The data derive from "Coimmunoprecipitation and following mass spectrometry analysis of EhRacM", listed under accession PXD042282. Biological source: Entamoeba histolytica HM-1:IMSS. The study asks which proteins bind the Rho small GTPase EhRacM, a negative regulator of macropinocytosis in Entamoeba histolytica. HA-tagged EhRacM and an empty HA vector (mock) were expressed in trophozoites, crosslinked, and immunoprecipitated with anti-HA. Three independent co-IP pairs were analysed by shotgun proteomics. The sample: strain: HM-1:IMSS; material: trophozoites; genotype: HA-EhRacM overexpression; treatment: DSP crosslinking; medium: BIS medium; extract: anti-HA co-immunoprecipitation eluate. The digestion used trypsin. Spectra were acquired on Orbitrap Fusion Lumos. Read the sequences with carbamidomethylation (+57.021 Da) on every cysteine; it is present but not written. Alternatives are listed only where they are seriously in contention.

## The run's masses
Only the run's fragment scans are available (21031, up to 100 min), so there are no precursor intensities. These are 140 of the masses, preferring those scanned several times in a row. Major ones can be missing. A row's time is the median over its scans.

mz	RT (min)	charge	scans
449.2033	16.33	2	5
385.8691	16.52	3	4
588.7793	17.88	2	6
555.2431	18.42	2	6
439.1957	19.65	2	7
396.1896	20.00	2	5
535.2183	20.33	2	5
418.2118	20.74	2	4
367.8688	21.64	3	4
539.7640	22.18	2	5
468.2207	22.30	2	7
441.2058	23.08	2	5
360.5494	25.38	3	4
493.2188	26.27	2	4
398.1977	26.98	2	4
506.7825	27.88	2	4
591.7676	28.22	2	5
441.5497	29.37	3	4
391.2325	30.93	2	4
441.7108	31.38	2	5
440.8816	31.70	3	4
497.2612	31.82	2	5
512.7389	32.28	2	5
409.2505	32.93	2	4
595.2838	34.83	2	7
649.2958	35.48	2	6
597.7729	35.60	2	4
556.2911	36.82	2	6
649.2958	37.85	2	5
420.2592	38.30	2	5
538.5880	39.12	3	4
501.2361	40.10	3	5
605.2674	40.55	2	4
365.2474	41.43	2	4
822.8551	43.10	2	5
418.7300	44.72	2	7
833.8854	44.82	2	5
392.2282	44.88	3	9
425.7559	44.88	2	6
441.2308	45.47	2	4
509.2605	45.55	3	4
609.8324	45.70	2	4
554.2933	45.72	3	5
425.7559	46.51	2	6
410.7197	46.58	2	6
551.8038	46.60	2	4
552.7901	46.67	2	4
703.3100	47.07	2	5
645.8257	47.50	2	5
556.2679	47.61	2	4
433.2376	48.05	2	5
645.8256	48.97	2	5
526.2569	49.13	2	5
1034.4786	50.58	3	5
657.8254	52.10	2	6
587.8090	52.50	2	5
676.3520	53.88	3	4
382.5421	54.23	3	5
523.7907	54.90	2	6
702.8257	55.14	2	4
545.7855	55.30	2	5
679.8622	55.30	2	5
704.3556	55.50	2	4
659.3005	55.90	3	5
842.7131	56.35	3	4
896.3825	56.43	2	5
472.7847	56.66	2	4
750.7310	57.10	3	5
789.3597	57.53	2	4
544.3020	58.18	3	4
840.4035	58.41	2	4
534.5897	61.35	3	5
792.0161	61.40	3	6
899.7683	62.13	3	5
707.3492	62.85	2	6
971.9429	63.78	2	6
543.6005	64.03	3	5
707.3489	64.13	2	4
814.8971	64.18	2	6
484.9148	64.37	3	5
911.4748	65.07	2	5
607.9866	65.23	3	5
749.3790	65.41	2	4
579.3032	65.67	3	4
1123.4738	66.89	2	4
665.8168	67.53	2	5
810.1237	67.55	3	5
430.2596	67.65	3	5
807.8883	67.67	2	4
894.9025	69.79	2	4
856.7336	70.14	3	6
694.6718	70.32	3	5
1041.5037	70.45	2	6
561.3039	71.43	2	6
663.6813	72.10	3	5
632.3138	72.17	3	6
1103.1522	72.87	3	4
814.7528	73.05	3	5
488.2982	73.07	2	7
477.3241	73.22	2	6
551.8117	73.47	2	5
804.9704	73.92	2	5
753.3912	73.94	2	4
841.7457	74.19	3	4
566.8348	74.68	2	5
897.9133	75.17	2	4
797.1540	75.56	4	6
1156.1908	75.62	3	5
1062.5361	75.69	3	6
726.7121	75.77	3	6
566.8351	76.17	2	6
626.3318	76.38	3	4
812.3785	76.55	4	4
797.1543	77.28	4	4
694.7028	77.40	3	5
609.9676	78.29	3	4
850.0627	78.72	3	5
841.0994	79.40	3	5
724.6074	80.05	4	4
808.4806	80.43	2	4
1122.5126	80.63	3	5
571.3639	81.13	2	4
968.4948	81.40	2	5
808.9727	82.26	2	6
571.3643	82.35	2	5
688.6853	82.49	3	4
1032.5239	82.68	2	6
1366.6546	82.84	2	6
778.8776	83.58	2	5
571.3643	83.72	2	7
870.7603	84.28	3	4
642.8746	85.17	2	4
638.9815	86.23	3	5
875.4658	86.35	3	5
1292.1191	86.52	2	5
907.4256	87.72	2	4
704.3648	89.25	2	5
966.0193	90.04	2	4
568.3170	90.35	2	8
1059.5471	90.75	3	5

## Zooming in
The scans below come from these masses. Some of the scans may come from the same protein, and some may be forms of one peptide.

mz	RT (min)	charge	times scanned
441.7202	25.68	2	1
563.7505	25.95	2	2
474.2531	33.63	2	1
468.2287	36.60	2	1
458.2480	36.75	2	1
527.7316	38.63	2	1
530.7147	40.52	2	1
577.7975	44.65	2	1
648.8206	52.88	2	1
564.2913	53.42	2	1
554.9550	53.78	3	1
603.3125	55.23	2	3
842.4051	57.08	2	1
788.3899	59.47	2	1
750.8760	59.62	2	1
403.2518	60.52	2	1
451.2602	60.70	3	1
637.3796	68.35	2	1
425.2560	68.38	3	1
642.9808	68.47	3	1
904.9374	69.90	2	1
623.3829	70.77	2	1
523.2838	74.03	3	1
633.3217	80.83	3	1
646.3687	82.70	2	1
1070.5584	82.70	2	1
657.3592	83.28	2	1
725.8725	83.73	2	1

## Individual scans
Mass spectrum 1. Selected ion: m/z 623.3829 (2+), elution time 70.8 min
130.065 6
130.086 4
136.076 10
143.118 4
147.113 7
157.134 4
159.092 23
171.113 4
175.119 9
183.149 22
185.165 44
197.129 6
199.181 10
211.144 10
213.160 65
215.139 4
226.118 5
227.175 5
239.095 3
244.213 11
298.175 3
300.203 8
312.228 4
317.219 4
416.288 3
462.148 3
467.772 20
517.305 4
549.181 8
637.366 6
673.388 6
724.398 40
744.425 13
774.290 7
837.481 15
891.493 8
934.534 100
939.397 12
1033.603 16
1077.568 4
What each peak is:
136.076: imm Y
175.119: y1
183.149: int. PI-28
185.165: a2
197.129: int. VP
211.144: int. PI
213.160: b2
298.175: int. PIS
312.228: b3
467.772: y8(2+)
517.305: y9(2+)
637.366: y5
724.398: y6
837.481: y7
934.534: y8
1033.603: y9
Putative peptide: VIVPISSIVYR, 0.99

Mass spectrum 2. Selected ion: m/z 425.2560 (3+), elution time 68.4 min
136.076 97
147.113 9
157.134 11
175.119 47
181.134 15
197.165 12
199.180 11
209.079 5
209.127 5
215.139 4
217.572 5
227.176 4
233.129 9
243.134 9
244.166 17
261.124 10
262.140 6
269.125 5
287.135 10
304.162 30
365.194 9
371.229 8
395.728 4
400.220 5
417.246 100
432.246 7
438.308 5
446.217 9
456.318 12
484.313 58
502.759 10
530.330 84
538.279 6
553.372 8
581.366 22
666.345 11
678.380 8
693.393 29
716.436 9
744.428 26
What each peak is:
136.076: imm Y
175.119: y1
199.180: int. LL-28
209.127: y3(2+)
215.139: int. IE-28
227.176: int. LL
233.129: int. PY-28
243.134: int. IE
261.124: int. PY
287.135: y2-17
304.162: y2
371.229: b3
395.728: y6(2+)
400.220: y3-17
417.246: y3
456.318: a4
484.313: b4
530.330: y4
553.372: a5
581.366: b5
693.393: y5
716.436: a6
744.428: b6
Putative peptide: KIELPYLLER, 0.99

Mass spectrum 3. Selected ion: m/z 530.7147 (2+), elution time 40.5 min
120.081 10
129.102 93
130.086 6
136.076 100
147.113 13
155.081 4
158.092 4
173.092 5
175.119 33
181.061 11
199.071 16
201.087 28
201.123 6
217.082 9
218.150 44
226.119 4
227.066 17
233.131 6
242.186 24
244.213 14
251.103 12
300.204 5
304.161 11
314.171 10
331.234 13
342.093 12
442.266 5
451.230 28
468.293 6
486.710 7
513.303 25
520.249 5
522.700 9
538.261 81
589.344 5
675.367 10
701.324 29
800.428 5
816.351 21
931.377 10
What each peak is:
120.081: imm F
136.076: imm Y
158.092: y1-17
175.119: y1
217.082: a2
227.066: b2-18
251.103: int. YS
304.161: y2
342.093: b3-18
451.230: y3
520.249: y4-18
538.261: y4
701.324: y5
816.351: y6
931.377: y7
Putative peptide: EDDYSFER, 0.99

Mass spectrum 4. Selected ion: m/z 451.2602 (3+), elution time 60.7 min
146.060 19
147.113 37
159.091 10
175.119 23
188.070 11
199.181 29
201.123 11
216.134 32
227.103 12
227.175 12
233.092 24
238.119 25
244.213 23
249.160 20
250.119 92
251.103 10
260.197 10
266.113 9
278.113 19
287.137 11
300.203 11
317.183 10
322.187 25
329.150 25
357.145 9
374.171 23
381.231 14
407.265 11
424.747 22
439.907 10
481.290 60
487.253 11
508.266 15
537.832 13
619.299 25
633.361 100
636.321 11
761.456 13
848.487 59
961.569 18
What each peak is:
147.113: y1
199.181: int. IL-28
201.123: int. LS
216.134: int. SK
227.103: int. PE
227.175: int. IL
250.119: a2
260.197: y2
278.113: b2
317.183: y5(2+)
374.171: b3-17
381.231: y6(2+)
407.265: y3
424.747: y7(2+)
481.290: y8(2+)
487.253: b4-17
537.832: y9(2+)
633.361: y5
761.456: y6
848.487: y7
961.569: y8
Putative peptide: NYILSKPEFLK, 0.99

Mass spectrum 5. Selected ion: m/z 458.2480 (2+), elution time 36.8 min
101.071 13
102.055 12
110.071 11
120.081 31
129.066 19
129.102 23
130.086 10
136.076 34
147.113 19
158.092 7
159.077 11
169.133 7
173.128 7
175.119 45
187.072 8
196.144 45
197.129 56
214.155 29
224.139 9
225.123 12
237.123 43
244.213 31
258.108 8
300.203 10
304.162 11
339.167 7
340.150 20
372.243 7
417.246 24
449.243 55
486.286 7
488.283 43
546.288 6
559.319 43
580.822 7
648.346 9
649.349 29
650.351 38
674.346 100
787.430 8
What each peak is:
101.071: a1
102.055: imm E
158.092: y1-17
159.077: int. DA-28
175.119: y1
187.072: int. DA
214.155: a2
224.139: b2-18
225.123: b2-17
258.108: int. DAA
304.162: y2
339.167: b3-18
340.150: b3-17
417.246: y3
449.243: p-18(2+)
488.283: y4
559.319: y5
674.346: y6
787.430: y7
Putative peptide: QIDAALER, 0.99

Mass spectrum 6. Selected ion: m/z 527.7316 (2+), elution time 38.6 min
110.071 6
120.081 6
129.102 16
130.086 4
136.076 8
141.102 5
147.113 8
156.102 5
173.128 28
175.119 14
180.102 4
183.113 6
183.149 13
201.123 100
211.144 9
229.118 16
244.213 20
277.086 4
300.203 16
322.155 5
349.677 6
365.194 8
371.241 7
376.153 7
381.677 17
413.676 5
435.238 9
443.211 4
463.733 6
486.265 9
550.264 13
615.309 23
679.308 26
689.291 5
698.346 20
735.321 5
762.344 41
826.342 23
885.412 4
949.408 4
What each peak is:
175.119: y1
201.123: a2
229.118: b2
277.086: int. M[+15.9949]E
322.155: y2
371.241: y3-64
376.153: b3
381.677: y6-64(2+)
413.676: y6(2+)
435.238: y3
486.265: y4-64
550.264: y4
615.309: y5-64
679.308: y5
762.344: y6-64
826.342: y6
Putative peptide: DIM[+15.9949]EDIM[+15.9949]R, 0.99

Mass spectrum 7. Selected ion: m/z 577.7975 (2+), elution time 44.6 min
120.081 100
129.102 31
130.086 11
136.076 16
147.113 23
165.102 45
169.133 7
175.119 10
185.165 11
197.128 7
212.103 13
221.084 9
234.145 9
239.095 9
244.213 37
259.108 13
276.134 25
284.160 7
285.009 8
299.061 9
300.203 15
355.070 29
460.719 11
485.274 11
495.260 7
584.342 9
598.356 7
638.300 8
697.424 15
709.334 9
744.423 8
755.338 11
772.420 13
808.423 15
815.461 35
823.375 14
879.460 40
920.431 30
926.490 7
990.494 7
What each peak is:
120.081: imm F
129.102: y1-18
130.086: y1-17
147.113: y1
259.108: b2-17
276.134: b2
495.260: y9-18(2+)
744.423: y7-64
808.423: y7
815.461: y8-64
879.460: y8
990.494: y9-17
Putative peptide: FQASNM[+15.9949]SLLK, 0.90
Apparently also in the isolation window: VIKENLLPNASTSESK, 3+, precursor 577.32. Ions: y2 234.145, b5 584.342, y6 638.300, b6 697.424, y7 709.334, y8 823.375, y9 920.431

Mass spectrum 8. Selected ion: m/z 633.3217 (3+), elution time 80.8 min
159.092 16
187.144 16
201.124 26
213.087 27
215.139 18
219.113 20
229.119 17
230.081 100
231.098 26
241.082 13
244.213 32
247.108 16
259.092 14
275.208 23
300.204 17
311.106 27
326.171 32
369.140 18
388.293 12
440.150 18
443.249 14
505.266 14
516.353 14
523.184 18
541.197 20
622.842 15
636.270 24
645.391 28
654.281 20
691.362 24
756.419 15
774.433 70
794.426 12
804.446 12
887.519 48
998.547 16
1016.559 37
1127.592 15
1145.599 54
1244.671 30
What each peak is:
187.144: int. TI-28
201.124: int. VE-28
213.087: int. ET-18
215.139: int. TI
229.119: int. VE
231.098: int. ET
241.082: int. EE-18
247.108: b2-64
259.092: int. EE
275.208: y2
311.106: b2
388.293: y3
440.150: b3
443.249: int. ETIV
516.353: y4
523.184: b4-18
541.197: b4
622.842: y10(2+)
636.270: b5-18
645.391: y5
654.281: b5
756.419: y6-18
774.433: y6
794.426: y13(2+)
887.519: y7
998.547: y8-18
1016.559: y8
1127.592: y9-18
1145.599: y9
1244.671: y10
Putative peptide: YM[+15.9949]ETIVEEIEEQLKK, 0.98

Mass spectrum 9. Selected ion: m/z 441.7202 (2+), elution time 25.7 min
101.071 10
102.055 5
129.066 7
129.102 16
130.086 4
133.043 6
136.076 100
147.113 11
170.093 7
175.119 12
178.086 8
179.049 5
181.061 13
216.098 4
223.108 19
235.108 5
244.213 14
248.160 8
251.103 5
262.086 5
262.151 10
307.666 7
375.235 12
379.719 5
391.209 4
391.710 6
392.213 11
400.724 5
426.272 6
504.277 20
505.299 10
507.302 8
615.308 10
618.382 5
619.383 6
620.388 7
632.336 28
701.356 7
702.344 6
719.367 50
What each peak is:
101.071: imm Q
102.055: imm E
136.076: imm Y
175.119: y1
216.098: int. SQ
223.108: a2
251.103: b2
262.151: y2
307.666: y5-18(2+)
375.235: y3
504.277: y4
615.308: y5-17
632.336: y5
701.356: y6-18
702.344: y6-17
719.367: y6
Putative peptide: YSQELSR, 0.99

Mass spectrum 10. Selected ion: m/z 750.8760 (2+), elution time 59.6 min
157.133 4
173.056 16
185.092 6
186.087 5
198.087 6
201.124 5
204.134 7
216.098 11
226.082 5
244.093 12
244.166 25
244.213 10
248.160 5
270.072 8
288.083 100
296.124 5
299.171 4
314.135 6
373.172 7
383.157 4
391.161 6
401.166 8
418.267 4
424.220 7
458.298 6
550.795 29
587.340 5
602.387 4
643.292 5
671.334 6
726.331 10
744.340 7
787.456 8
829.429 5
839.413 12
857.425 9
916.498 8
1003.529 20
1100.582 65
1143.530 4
What each peak is:
173.056: b2
185.092: int. PS
201.124: int. SI
244.166: y2
270.072: b3-18
288.083: b3
296.124: int. PSE-18
314.135: int. PSE
373.172: a4
383.157: b4-18
401.166: b4
458.298: y4
550.795: y10(2+)
587.340: y5
643.292: int. PSESIE
787.456: y7
916.498: y8
1003.529: y9
1100.582: y10
Putative peptide: DGDLPSESIETLPK, 0.99

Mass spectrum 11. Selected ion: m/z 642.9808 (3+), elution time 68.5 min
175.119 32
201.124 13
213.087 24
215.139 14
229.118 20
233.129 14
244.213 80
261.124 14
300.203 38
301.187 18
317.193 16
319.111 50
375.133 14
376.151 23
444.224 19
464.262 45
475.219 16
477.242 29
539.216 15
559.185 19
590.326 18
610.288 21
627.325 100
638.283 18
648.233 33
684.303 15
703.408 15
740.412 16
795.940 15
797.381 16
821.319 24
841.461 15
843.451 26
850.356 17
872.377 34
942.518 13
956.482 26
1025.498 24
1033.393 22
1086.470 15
What each peak is:
175.119: y1
317.193: y3
444.224: b3
464.262: y4
627.325: y5
740.412: y6
841.461: y7
872.377: b7
956.482: y8
1086.470: b9
Putative peptide: KWEPTDDVDTLYFAAR, 0.99
Apparently also in the isolation window: VCDLLETFCK, 2+, precursor 642.80. Ions: b3 375.133, y5 684.303, y6 797.381, y8 1025.498

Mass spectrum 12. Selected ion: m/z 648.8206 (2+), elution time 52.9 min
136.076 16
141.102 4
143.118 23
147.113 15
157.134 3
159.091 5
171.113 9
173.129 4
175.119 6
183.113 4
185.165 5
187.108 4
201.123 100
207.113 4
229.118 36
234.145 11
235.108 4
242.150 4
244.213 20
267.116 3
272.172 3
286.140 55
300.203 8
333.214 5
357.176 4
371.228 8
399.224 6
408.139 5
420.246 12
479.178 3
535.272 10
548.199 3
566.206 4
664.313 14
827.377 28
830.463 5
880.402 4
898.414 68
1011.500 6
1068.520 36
What each peak is:
136.076: imm Y
143.118: int. IG-28
147.113: y1
171.113: int. IG
187.108: int. SV
201.123: a2
207.113: int. AY-28
229.118: b2
234.145: y2
235.108: int. AY
242.150: int. GIA
286.140: b3
333.214: y3
371.228: a4
399.224: b4
408.139: int. YED
420.246: y4
479.178: int. AYED
535.272: y5
664.313: y6
827.377: y7
880.402: y8-18
898.414: y8
1011.500: y9
1068.520: y10
Putative peptide: DIGIAYEDSVSK, 0.99

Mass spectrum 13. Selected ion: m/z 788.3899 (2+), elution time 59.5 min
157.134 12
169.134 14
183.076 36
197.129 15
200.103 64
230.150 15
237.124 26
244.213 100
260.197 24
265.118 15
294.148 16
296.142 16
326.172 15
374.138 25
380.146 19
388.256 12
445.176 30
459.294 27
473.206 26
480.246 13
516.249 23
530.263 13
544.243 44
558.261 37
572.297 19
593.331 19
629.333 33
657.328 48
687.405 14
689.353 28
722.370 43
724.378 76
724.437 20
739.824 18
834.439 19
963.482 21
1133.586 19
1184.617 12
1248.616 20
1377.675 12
What each peak is:
183.076: b2-17
200.103: b2
260.197: y2
388.256: y3
459.294: y4
687.405: y6
834.439: y7
963.482: y8
1133.586: y10
1184.617: y11-64
1248.616: y11
Putative peptide: AQQDGLEM[+15.9949]EVAQLK, 0.99

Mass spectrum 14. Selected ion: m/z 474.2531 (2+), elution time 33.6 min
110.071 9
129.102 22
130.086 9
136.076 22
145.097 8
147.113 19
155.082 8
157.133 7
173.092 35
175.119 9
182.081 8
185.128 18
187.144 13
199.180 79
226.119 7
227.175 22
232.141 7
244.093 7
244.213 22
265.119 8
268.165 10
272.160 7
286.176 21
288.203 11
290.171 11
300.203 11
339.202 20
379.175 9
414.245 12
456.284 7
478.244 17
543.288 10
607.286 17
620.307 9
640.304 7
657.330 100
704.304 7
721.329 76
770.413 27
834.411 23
What each peak is:
175.119: y1
199.180: a2
227.175: b2
232.141: y2
379.175: y3
414.245: y4-64
478.244: y4
543.288: y5-64
607.286: y5
657.330: y6-64
704.304: y6-17
721.329: y6
770.413: y7-64
834.411: y7
Putative peptide: ILNEVM[+15.9949]GR, 0.99

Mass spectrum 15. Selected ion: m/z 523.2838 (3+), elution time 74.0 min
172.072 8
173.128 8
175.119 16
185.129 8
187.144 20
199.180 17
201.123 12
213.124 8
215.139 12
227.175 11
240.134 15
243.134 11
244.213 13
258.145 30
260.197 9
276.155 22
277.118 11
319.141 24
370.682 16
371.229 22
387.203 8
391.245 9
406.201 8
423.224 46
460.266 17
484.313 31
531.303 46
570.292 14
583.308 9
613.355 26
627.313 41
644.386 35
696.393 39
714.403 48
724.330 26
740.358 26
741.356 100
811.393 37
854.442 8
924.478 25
What each peak is:
172.072: int. NG
187.144: int. TL-28
199.180: int. LI-28
215.139: int. TL
227.175: int. LI
240.134: b2-18
243.134: int. EL
258.145: b2
276.155: y2
277.118: int. FE
319.141: int. NGF
371.229: b3
406.201: y3-17
423.224: y3
484.313: b4
570.292: y4
613.355: b5
627.313: y5
696.393: b6-18
714.403: b6
724.330: y6-17
741.356: y6
854.442: y7
Putative peptide: KELIETLNGFFEK, 0.99

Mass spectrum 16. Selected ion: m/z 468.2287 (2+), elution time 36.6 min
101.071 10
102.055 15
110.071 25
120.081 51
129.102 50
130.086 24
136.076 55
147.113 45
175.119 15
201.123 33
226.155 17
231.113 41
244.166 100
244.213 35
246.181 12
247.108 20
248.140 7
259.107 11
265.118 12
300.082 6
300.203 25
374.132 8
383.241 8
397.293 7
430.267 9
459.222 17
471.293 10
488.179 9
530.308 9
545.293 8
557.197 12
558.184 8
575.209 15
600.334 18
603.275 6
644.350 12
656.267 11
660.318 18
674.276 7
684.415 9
What each peak is:
101.071: a1
120.081: imm F
129.102: y1-18
130.086: y1-17
147.113: y1
226.155: y2-18
244.166: y2
248.140: a2
259.107: b2-17
374.132: b3-17
430.267: y4
459.222: p-18(2+)
488.179: b4-18
545.293: y5
575.209: b5-18
660.318: y6
674.276: b6-18
Putative peptide: QFDDSVPK, 0.99

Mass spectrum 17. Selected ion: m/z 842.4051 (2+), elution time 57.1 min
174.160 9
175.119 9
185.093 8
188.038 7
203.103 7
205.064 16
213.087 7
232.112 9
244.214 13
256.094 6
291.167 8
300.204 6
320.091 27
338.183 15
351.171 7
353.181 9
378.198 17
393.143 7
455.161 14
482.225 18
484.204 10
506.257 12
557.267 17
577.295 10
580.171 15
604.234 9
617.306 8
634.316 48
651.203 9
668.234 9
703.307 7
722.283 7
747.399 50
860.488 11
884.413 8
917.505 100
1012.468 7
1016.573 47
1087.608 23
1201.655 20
What each peak is:
205.064: b2
256.094: b3-64
291.167: y3
320.091: b3
378.198: y4
393.143: int. DYN
506.257: y5
577.295: y6
580.171: b5-17
604.234: b6-64
634.316: y7
651.203: b6-17
668.234: b6
703.307: b7-64
747.399: y8
860.488: y9
917.505: y10
1016.573: y11
1087.608: y12
1201.655: y13
Putative peptide: GM[+15.9949]DYNAVGILGAQSSGK, 0.99

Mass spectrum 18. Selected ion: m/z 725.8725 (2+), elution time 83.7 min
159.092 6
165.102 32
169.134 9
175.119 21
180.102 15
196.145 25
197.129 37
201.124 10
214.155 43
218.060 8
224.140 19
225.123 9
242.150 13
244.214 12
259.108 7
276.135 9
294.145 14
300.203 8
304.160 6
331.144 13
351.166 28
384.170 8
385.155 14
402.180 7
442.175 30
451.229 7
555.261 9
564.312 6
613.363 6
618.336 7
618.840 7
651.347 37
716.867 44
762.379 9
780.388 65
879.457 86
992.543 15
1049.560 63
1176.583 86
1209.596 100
What each peak is:
175.119: y1
201.124: int. SL
214.155: a2
218.060: int. CG
224.140: b2-18
225.123: b2-17
242.150: b2
304.160: y2
331.144: int. LCG
384.170: b3-18
385.155: b3-17
402.180: b3
442.175: b4-17
451.229: y3
555.261: b5-17
564.312: y4
651.347: y5
716.867: p-18(2+)
762.379: y6-18
780.388: y6
879.457: y7
992.543: y8
1049.560: y9
1209.596: y10
Putative peptide: QLCGLVESLFER, 0.99

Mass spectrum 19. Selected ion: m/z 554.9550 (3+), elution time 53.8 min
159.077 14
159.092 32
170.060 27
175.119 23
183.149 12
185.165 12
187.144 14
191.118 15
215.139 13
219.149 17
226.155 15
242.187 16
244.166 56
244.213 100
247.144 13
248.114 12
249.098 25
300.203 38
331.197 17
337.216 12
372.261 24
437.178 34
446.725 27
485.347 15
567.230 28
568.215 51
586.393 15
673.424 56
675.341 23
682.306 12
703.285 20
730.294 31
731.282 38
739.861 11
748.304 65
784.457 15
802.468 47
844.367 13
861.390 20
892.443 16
What each peak is:
187.144: int. TI-28
215.139: int. TI
226.155: y2-18
242.187: int. IK
244.166: y2
248.114: b2-18
249.098: b2-17
337.216: y6(2+)
372.261: y3
485.347: y4
567.230: b5-18
568.215: b5-17
586.393: y5
673.424: y6
730.294: b6-18
731.282: b6-17
748.304: b6
784.457: y7-18
802.468: y7
844.367: b7-17
861.390: b7
Putative peptide: QHFGDYLESTIKPK, 0.99

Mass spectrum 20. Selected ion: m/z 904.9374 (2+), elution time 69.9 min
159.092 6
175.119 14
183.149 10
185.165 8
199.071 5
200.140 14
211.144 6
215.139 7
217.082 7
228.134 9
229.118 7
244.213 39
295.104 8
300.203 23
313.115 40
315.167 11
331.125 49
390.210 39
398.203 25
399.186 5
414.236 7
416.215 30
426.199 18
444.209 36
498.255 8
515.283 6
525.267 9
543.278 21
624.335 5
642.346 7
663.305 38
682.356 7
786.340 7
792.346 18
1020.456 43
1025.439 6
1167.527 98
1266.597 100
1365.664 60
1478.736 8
What each peak is:
175.119: y1
199.071: b2-18
200.140: int. NI-28
217.082: b2
228.134: int. NI
229.118: int. DL
313.115: b3-18
315.167: int. SNI
331.125: b3
390.210: y4
414.236: int. SNIV
416.215: a4
426.199: b4-18
444.209: b4
515.283: a5
525.267: b5-18
543.278: b5
624.335: b6-18
642.346: b6
663.305: y7
792.346: y8
1020.456: y10
1167.527: y11
1266.597: y12
1365.664: y13
1478.736: y14
Putative peptide: ESNIVVFDLEGTDGSAR, 0.99

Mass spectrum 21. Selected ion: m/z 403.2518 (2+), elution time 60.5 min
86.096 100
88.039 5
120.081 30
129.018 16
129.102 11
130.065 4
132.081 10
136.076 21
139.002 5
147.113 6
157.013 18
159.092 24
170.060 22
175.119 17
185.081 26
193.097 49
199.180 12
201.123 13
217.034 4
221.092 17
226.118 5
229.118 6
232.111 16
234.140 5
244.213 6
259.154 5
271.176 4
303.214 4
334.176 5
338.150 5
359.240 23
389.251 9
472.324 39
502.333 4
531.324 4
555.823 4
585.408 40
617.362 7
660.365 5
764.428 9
What each peak is:
86.096: imm L/I
136.076: imm Y
175.119: y1
193.097: a2
221.092: b2
271.176: y2-17
334.176: b3
359.240: y3
472.324: y4
585.408: y5
Putative peptide: GYLIALR, 0.95
Apparently also in the isolation window: WCVFDINKK, 3+, precursor 403.87. Ions: y1 147.113, y3 389.251, y4 502.333, y5 617.362, y6 764.428

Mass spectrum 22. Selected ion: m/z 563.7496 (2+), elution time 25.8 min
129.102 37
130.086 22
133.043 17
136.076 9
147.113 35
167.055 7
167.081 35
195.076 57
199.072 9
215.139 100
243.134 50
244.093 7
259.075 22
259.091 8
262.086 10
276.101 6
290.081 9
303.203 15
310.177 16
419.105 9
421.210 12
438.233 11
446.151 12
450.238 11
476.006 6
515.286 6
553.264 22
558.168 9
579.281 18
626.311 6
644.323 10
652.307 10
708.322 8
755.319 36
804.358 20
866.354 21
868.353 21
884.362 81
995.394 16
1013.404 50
What each peak is:
129.102: y1-18
130.086: y1-17
136.076: imm Y
147.113: y1
215.139: a2
243.134: b2
244.093: int. DQ
259.091: int. EE
310.177: y2
421.210: y3-17
438.233: y3
446.151: int. SDDQ
553.264: y4
755.319: y6
866.354: y7-18
884.362: y7
995.394: y8-18
1013.404: y8
Putative peptide: IEESDDQYK, 0.99

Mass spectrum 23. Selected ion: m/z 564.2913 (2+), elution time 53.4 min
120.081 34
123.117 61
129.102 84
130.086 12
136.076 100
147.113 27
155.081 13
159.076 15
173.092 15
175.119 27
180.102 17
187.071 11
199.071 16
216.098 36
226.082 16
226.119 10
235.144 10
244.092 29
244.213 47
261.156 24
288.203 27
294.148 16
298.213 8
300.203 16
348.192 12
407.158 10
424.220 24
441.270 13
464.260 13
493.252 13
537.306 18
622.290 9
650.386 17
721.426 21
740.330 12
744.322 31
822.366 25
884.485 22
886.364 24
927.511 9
What each peak is:
129.102: y1-18
130.086: y1-17
136.076: imm Y
147.113: y1
216.098: a2
226.082: b2-18
244.092: b2
261.156: y2
298.213: int. ALL
348.192: int. YAL
407.158: b3
424.220: y3
537.306: y4
650.386: y5
721.426: y6
884.485: y7
Putative peptide: NEYALLYNK, 0.99

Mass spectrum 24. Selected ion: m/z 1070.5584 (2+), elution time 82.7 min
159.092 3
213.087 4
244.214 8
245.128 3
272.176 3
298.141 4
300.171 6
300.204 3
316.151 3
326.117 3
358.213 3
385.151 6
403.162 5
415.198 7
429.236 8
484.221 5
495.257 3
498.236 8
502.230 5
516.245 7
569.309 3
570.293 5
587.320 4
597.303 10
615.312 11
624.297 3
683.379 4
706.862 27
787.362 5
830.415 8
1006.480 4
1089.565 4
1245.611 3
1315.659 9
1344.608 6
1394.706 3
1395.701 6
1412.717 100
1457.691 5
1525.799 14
What each peak is:
159.092: imm W
272.176: a2
298.141: int. DTV-18
300.171: b2
316.151: int. DTV
385.151: int. WDT-18
403.162: int. WDT
415.198: b3
429.236: int. DTVI
498.236: b4-18
502.230: int. WDTV
516.245: b4
569.309: y5-17
587.320: a5
597.303: b5-18
615.312: b5
706.862: y12(2+)
1089.565: y9
1315.659: y11
1394.706: y12-18
1395.701: y12-17
1412.717: y12
1525.799: y13
Putative peptide: IWDTVIPPEEFINSPINR, 0.90
Apparently also in the isolation window: IPDPFIITNDNIYEFNSK, 2+, precursor 1070.53. Ions: y4 495.257, b5 570.293, y5 624.297, b6 683.379, y6 787.362, y11 1344.608, y12 1457.691

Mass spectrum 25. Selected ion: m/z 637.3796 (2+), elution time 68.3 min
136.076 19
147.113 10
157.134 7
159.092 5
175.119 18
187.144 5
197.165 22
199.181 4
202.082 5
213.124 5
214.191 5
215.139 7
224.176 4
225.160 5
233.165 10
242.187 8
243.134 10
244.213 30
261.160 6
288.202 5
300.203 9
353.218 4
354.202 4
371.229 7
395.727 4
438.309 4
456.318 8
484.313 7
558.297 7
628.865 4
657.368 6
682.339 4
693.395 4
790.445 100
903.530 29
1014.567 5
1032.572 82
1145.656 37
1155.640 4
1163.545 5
Same neutral mass as scan 2, in a different charge state and at about the same time. The peaks in common include scan 2's b3, b4, y1, y5 and y6(2+).
What each peak is:
136.076: imm Y
175.119: y1
214.191: a2
215.139: int. IE-28
224.176: b2-18
225.160: b2-17
242.187: b2
243.134: int. IE
353.218: b3-18
354.202: b3-17
371.229: b3
395.727: y6(2+)
456.318: a4
484.313: b4
628.865: p-17(2+)
693.395: y5
790.445: y6
903.530: y7
1014.567: y8-18
1032.572: y8
1145.656: y9
Putative peptide: KIELPYLLER, 0.99

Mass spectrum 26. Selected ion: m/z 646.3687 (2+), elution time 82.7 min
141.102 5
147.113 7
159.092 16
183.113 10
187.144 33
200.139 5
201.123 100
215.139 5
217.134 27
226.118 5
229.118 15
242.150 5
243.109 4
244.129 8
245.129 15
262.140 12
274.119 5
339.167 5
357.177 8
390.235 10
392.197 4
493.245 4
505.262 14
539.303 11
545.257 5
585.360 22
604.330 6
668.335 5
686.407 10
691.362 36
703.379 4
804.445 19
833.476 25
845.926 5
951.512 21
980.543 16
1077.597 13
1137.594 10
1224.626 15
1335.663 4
What each peak is:
147.113: y1
187.144: a2
215.139: b2
244.129: y2-18
262.140: y2
392.197: int. PFF
493.245: int. PFFT
539.303: y9(2+)
585.360: y5
686.407: y6
703.379: int. PFFTPL
833.476: y7
980.543: y8
1077.597: y9
Putative peptide: TIPFFTPLIDK, 0.99
Apparently also in the isolation window: DLQNLQSWFISVDKDK, 3+, precursor 646.00. Ions: b2 229.118, b3 357.177, y3 390.235, y4 505.262, y5 604.330, y6 691.362, y7 804.445, y8 951.512, y9 1137.594, y10 1224.626

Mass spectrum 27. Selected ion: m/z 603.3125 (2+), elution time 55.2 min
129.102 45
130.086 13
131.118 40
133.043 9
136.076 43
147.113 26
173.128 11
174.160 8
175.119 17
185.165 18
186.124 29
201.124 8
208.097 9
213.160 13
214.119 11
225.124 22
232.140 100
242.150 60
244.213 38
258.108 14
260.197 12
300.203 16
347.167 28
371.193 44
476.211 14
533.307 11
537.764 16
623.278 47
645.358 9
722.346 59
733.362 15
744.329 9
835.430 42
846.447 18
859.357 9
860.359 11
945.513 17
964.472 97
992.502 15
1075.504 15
What each peak is:
129.102: y1-18
130.086: y1-17
147.113: y1
186.124: a2
214.119: b2
645.358: y6
846.447: y8-17
992.502: y9
Putative peptide: NVEAFGVINDK, 0.75; alternatively LQEEVNKMSK, 0.10
The fragments do not clearly separate these candidates.

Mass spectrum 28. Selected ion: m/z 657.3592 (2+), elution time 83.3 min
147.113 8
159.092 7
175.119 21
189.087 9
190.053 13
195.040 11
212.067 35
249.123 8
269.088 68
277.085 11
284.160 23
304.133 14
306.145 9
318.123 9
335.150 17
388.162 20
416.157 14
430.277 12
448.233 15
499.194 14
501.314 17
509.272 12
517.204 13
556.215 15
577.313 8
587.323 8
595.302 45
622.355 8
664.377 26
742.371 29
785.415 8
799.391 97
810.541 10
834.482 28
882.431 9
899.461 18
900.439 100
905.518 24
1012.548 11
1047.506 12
What each peak is:
147.113: y1
189.087: b2
284.160: b3-18
509.272: y4
622.355: y5
785.415: y6
882.431: y7-17
899.461: y7
1012.548: y8
Putative peptide: STLLNYLFNTK, 0.90
Apparently also in the isolation window: M[+15.9949]GVLAVEM[+15.9949]EAAGLYAIAAR, 3+, precursor 656.67. Ions: y1 175.119, b3 304.133, y4 430.277, y5 501.314, b6 587.323, y6 664.377, y8 834.482, y9 905.518

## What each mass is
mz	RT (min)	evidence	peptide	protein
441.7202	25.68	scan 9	YSQELSR	EHI_054180
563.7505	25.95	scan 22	IEESDDQYK	EHI_054180
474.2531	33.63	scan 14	ILNEVM[+15.9949]GR	EHI_054180
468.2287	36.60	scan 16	QFDDSVPK	EHI_054180
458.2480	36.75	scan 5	QIDAALER	EHI_054180
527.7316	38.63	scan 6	DIM[+15.9949]EDIM[+15.9949]R	EHI_054180
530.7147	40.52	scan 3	EDDYSFER	EHI_054180
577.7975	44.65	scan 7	FQASNM[+15.9949]SLLK	EHI_054180
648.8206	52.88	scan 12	DIGIAYEDSVSK	EHI_054180
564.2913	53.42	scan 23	NEYALLYNK	EHI_054180
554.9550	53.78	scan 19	QHFGDYLESTIKPK	EHI_054180
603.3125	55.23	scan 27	NVEAFGVINDK (uncertain)	Chorein N-terminal domain-containing protein (C4LXM9), if the peptide is right
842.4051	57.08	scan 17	GM[+15.9949]DYNAVGILGAQSSGK	EHI_054180
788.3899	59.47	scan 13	AQQDGLEM[+15.9949]EVAQLK	Chorein N-terminal domain-containing protein (C4LXM9)
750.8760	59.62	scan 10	DGDLPSESIETLPK	EHI_054180
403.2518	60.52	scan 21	GYLIALR	EHI_054180
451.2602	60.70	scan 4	NYILSKPEFLK	EHI_054180
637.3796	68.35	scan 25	KIELPYLLER	EHI_054180
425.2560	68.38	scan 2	KIELPYLLER	EHI_054180
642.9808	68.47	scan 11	KWEPTDDVDTLYFAAR	EHI_054180
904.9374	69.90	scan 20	ESNIVVFDLEGTDGSAR	EHI_054180
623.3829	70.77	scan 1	VIVPISSIVYR	Chorein N-terminal domain-containing protein (C4LXM9)
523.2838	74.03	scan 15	KELIETLNGFFEK	EHI_054180
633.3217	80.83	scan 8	YM[+15.9949]ETIVEEIEEQLKK	EHI_054180
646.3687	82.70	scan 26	TIPFFTPLIDK	EHI_054180
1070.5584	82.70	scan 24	IWDTVIPPEEFINSPINR	EHI_054180
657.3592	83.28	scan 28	STLLNYLFNTK	EHI_054180
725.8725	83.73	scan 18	QLCGLVESLFER	EHI_054180

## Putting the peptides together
- Scans 1 and 13: 2 peptides of Chorein N-terminal domain-containing protein (EHI_013860, C4LXM9). These scans cover residues 609-619 and 830-843 of its 874 residues. Scan 27 may belong here too.
- Scans 2, 3, 4, 5, 6, 7, 8, 9, 10, 11, 12, 14, 15, 16, 17, 18, 19, 20, 21, 22, 23, 24, 25, 26 and 28: 24 peptides of Protein SEY1 homolog 2 (EHI_054180, C4M6U3). These scans cover residues 71-81, 83-110, 113-120, 135-159, 184-193, 232-257, 378-385, 393-419, 441-449, 460-466, 478-485, 501-512, 519-532, 601-610, 626-641, 656-664, 671-684, 699-718 and 798-808 of its 825 residues.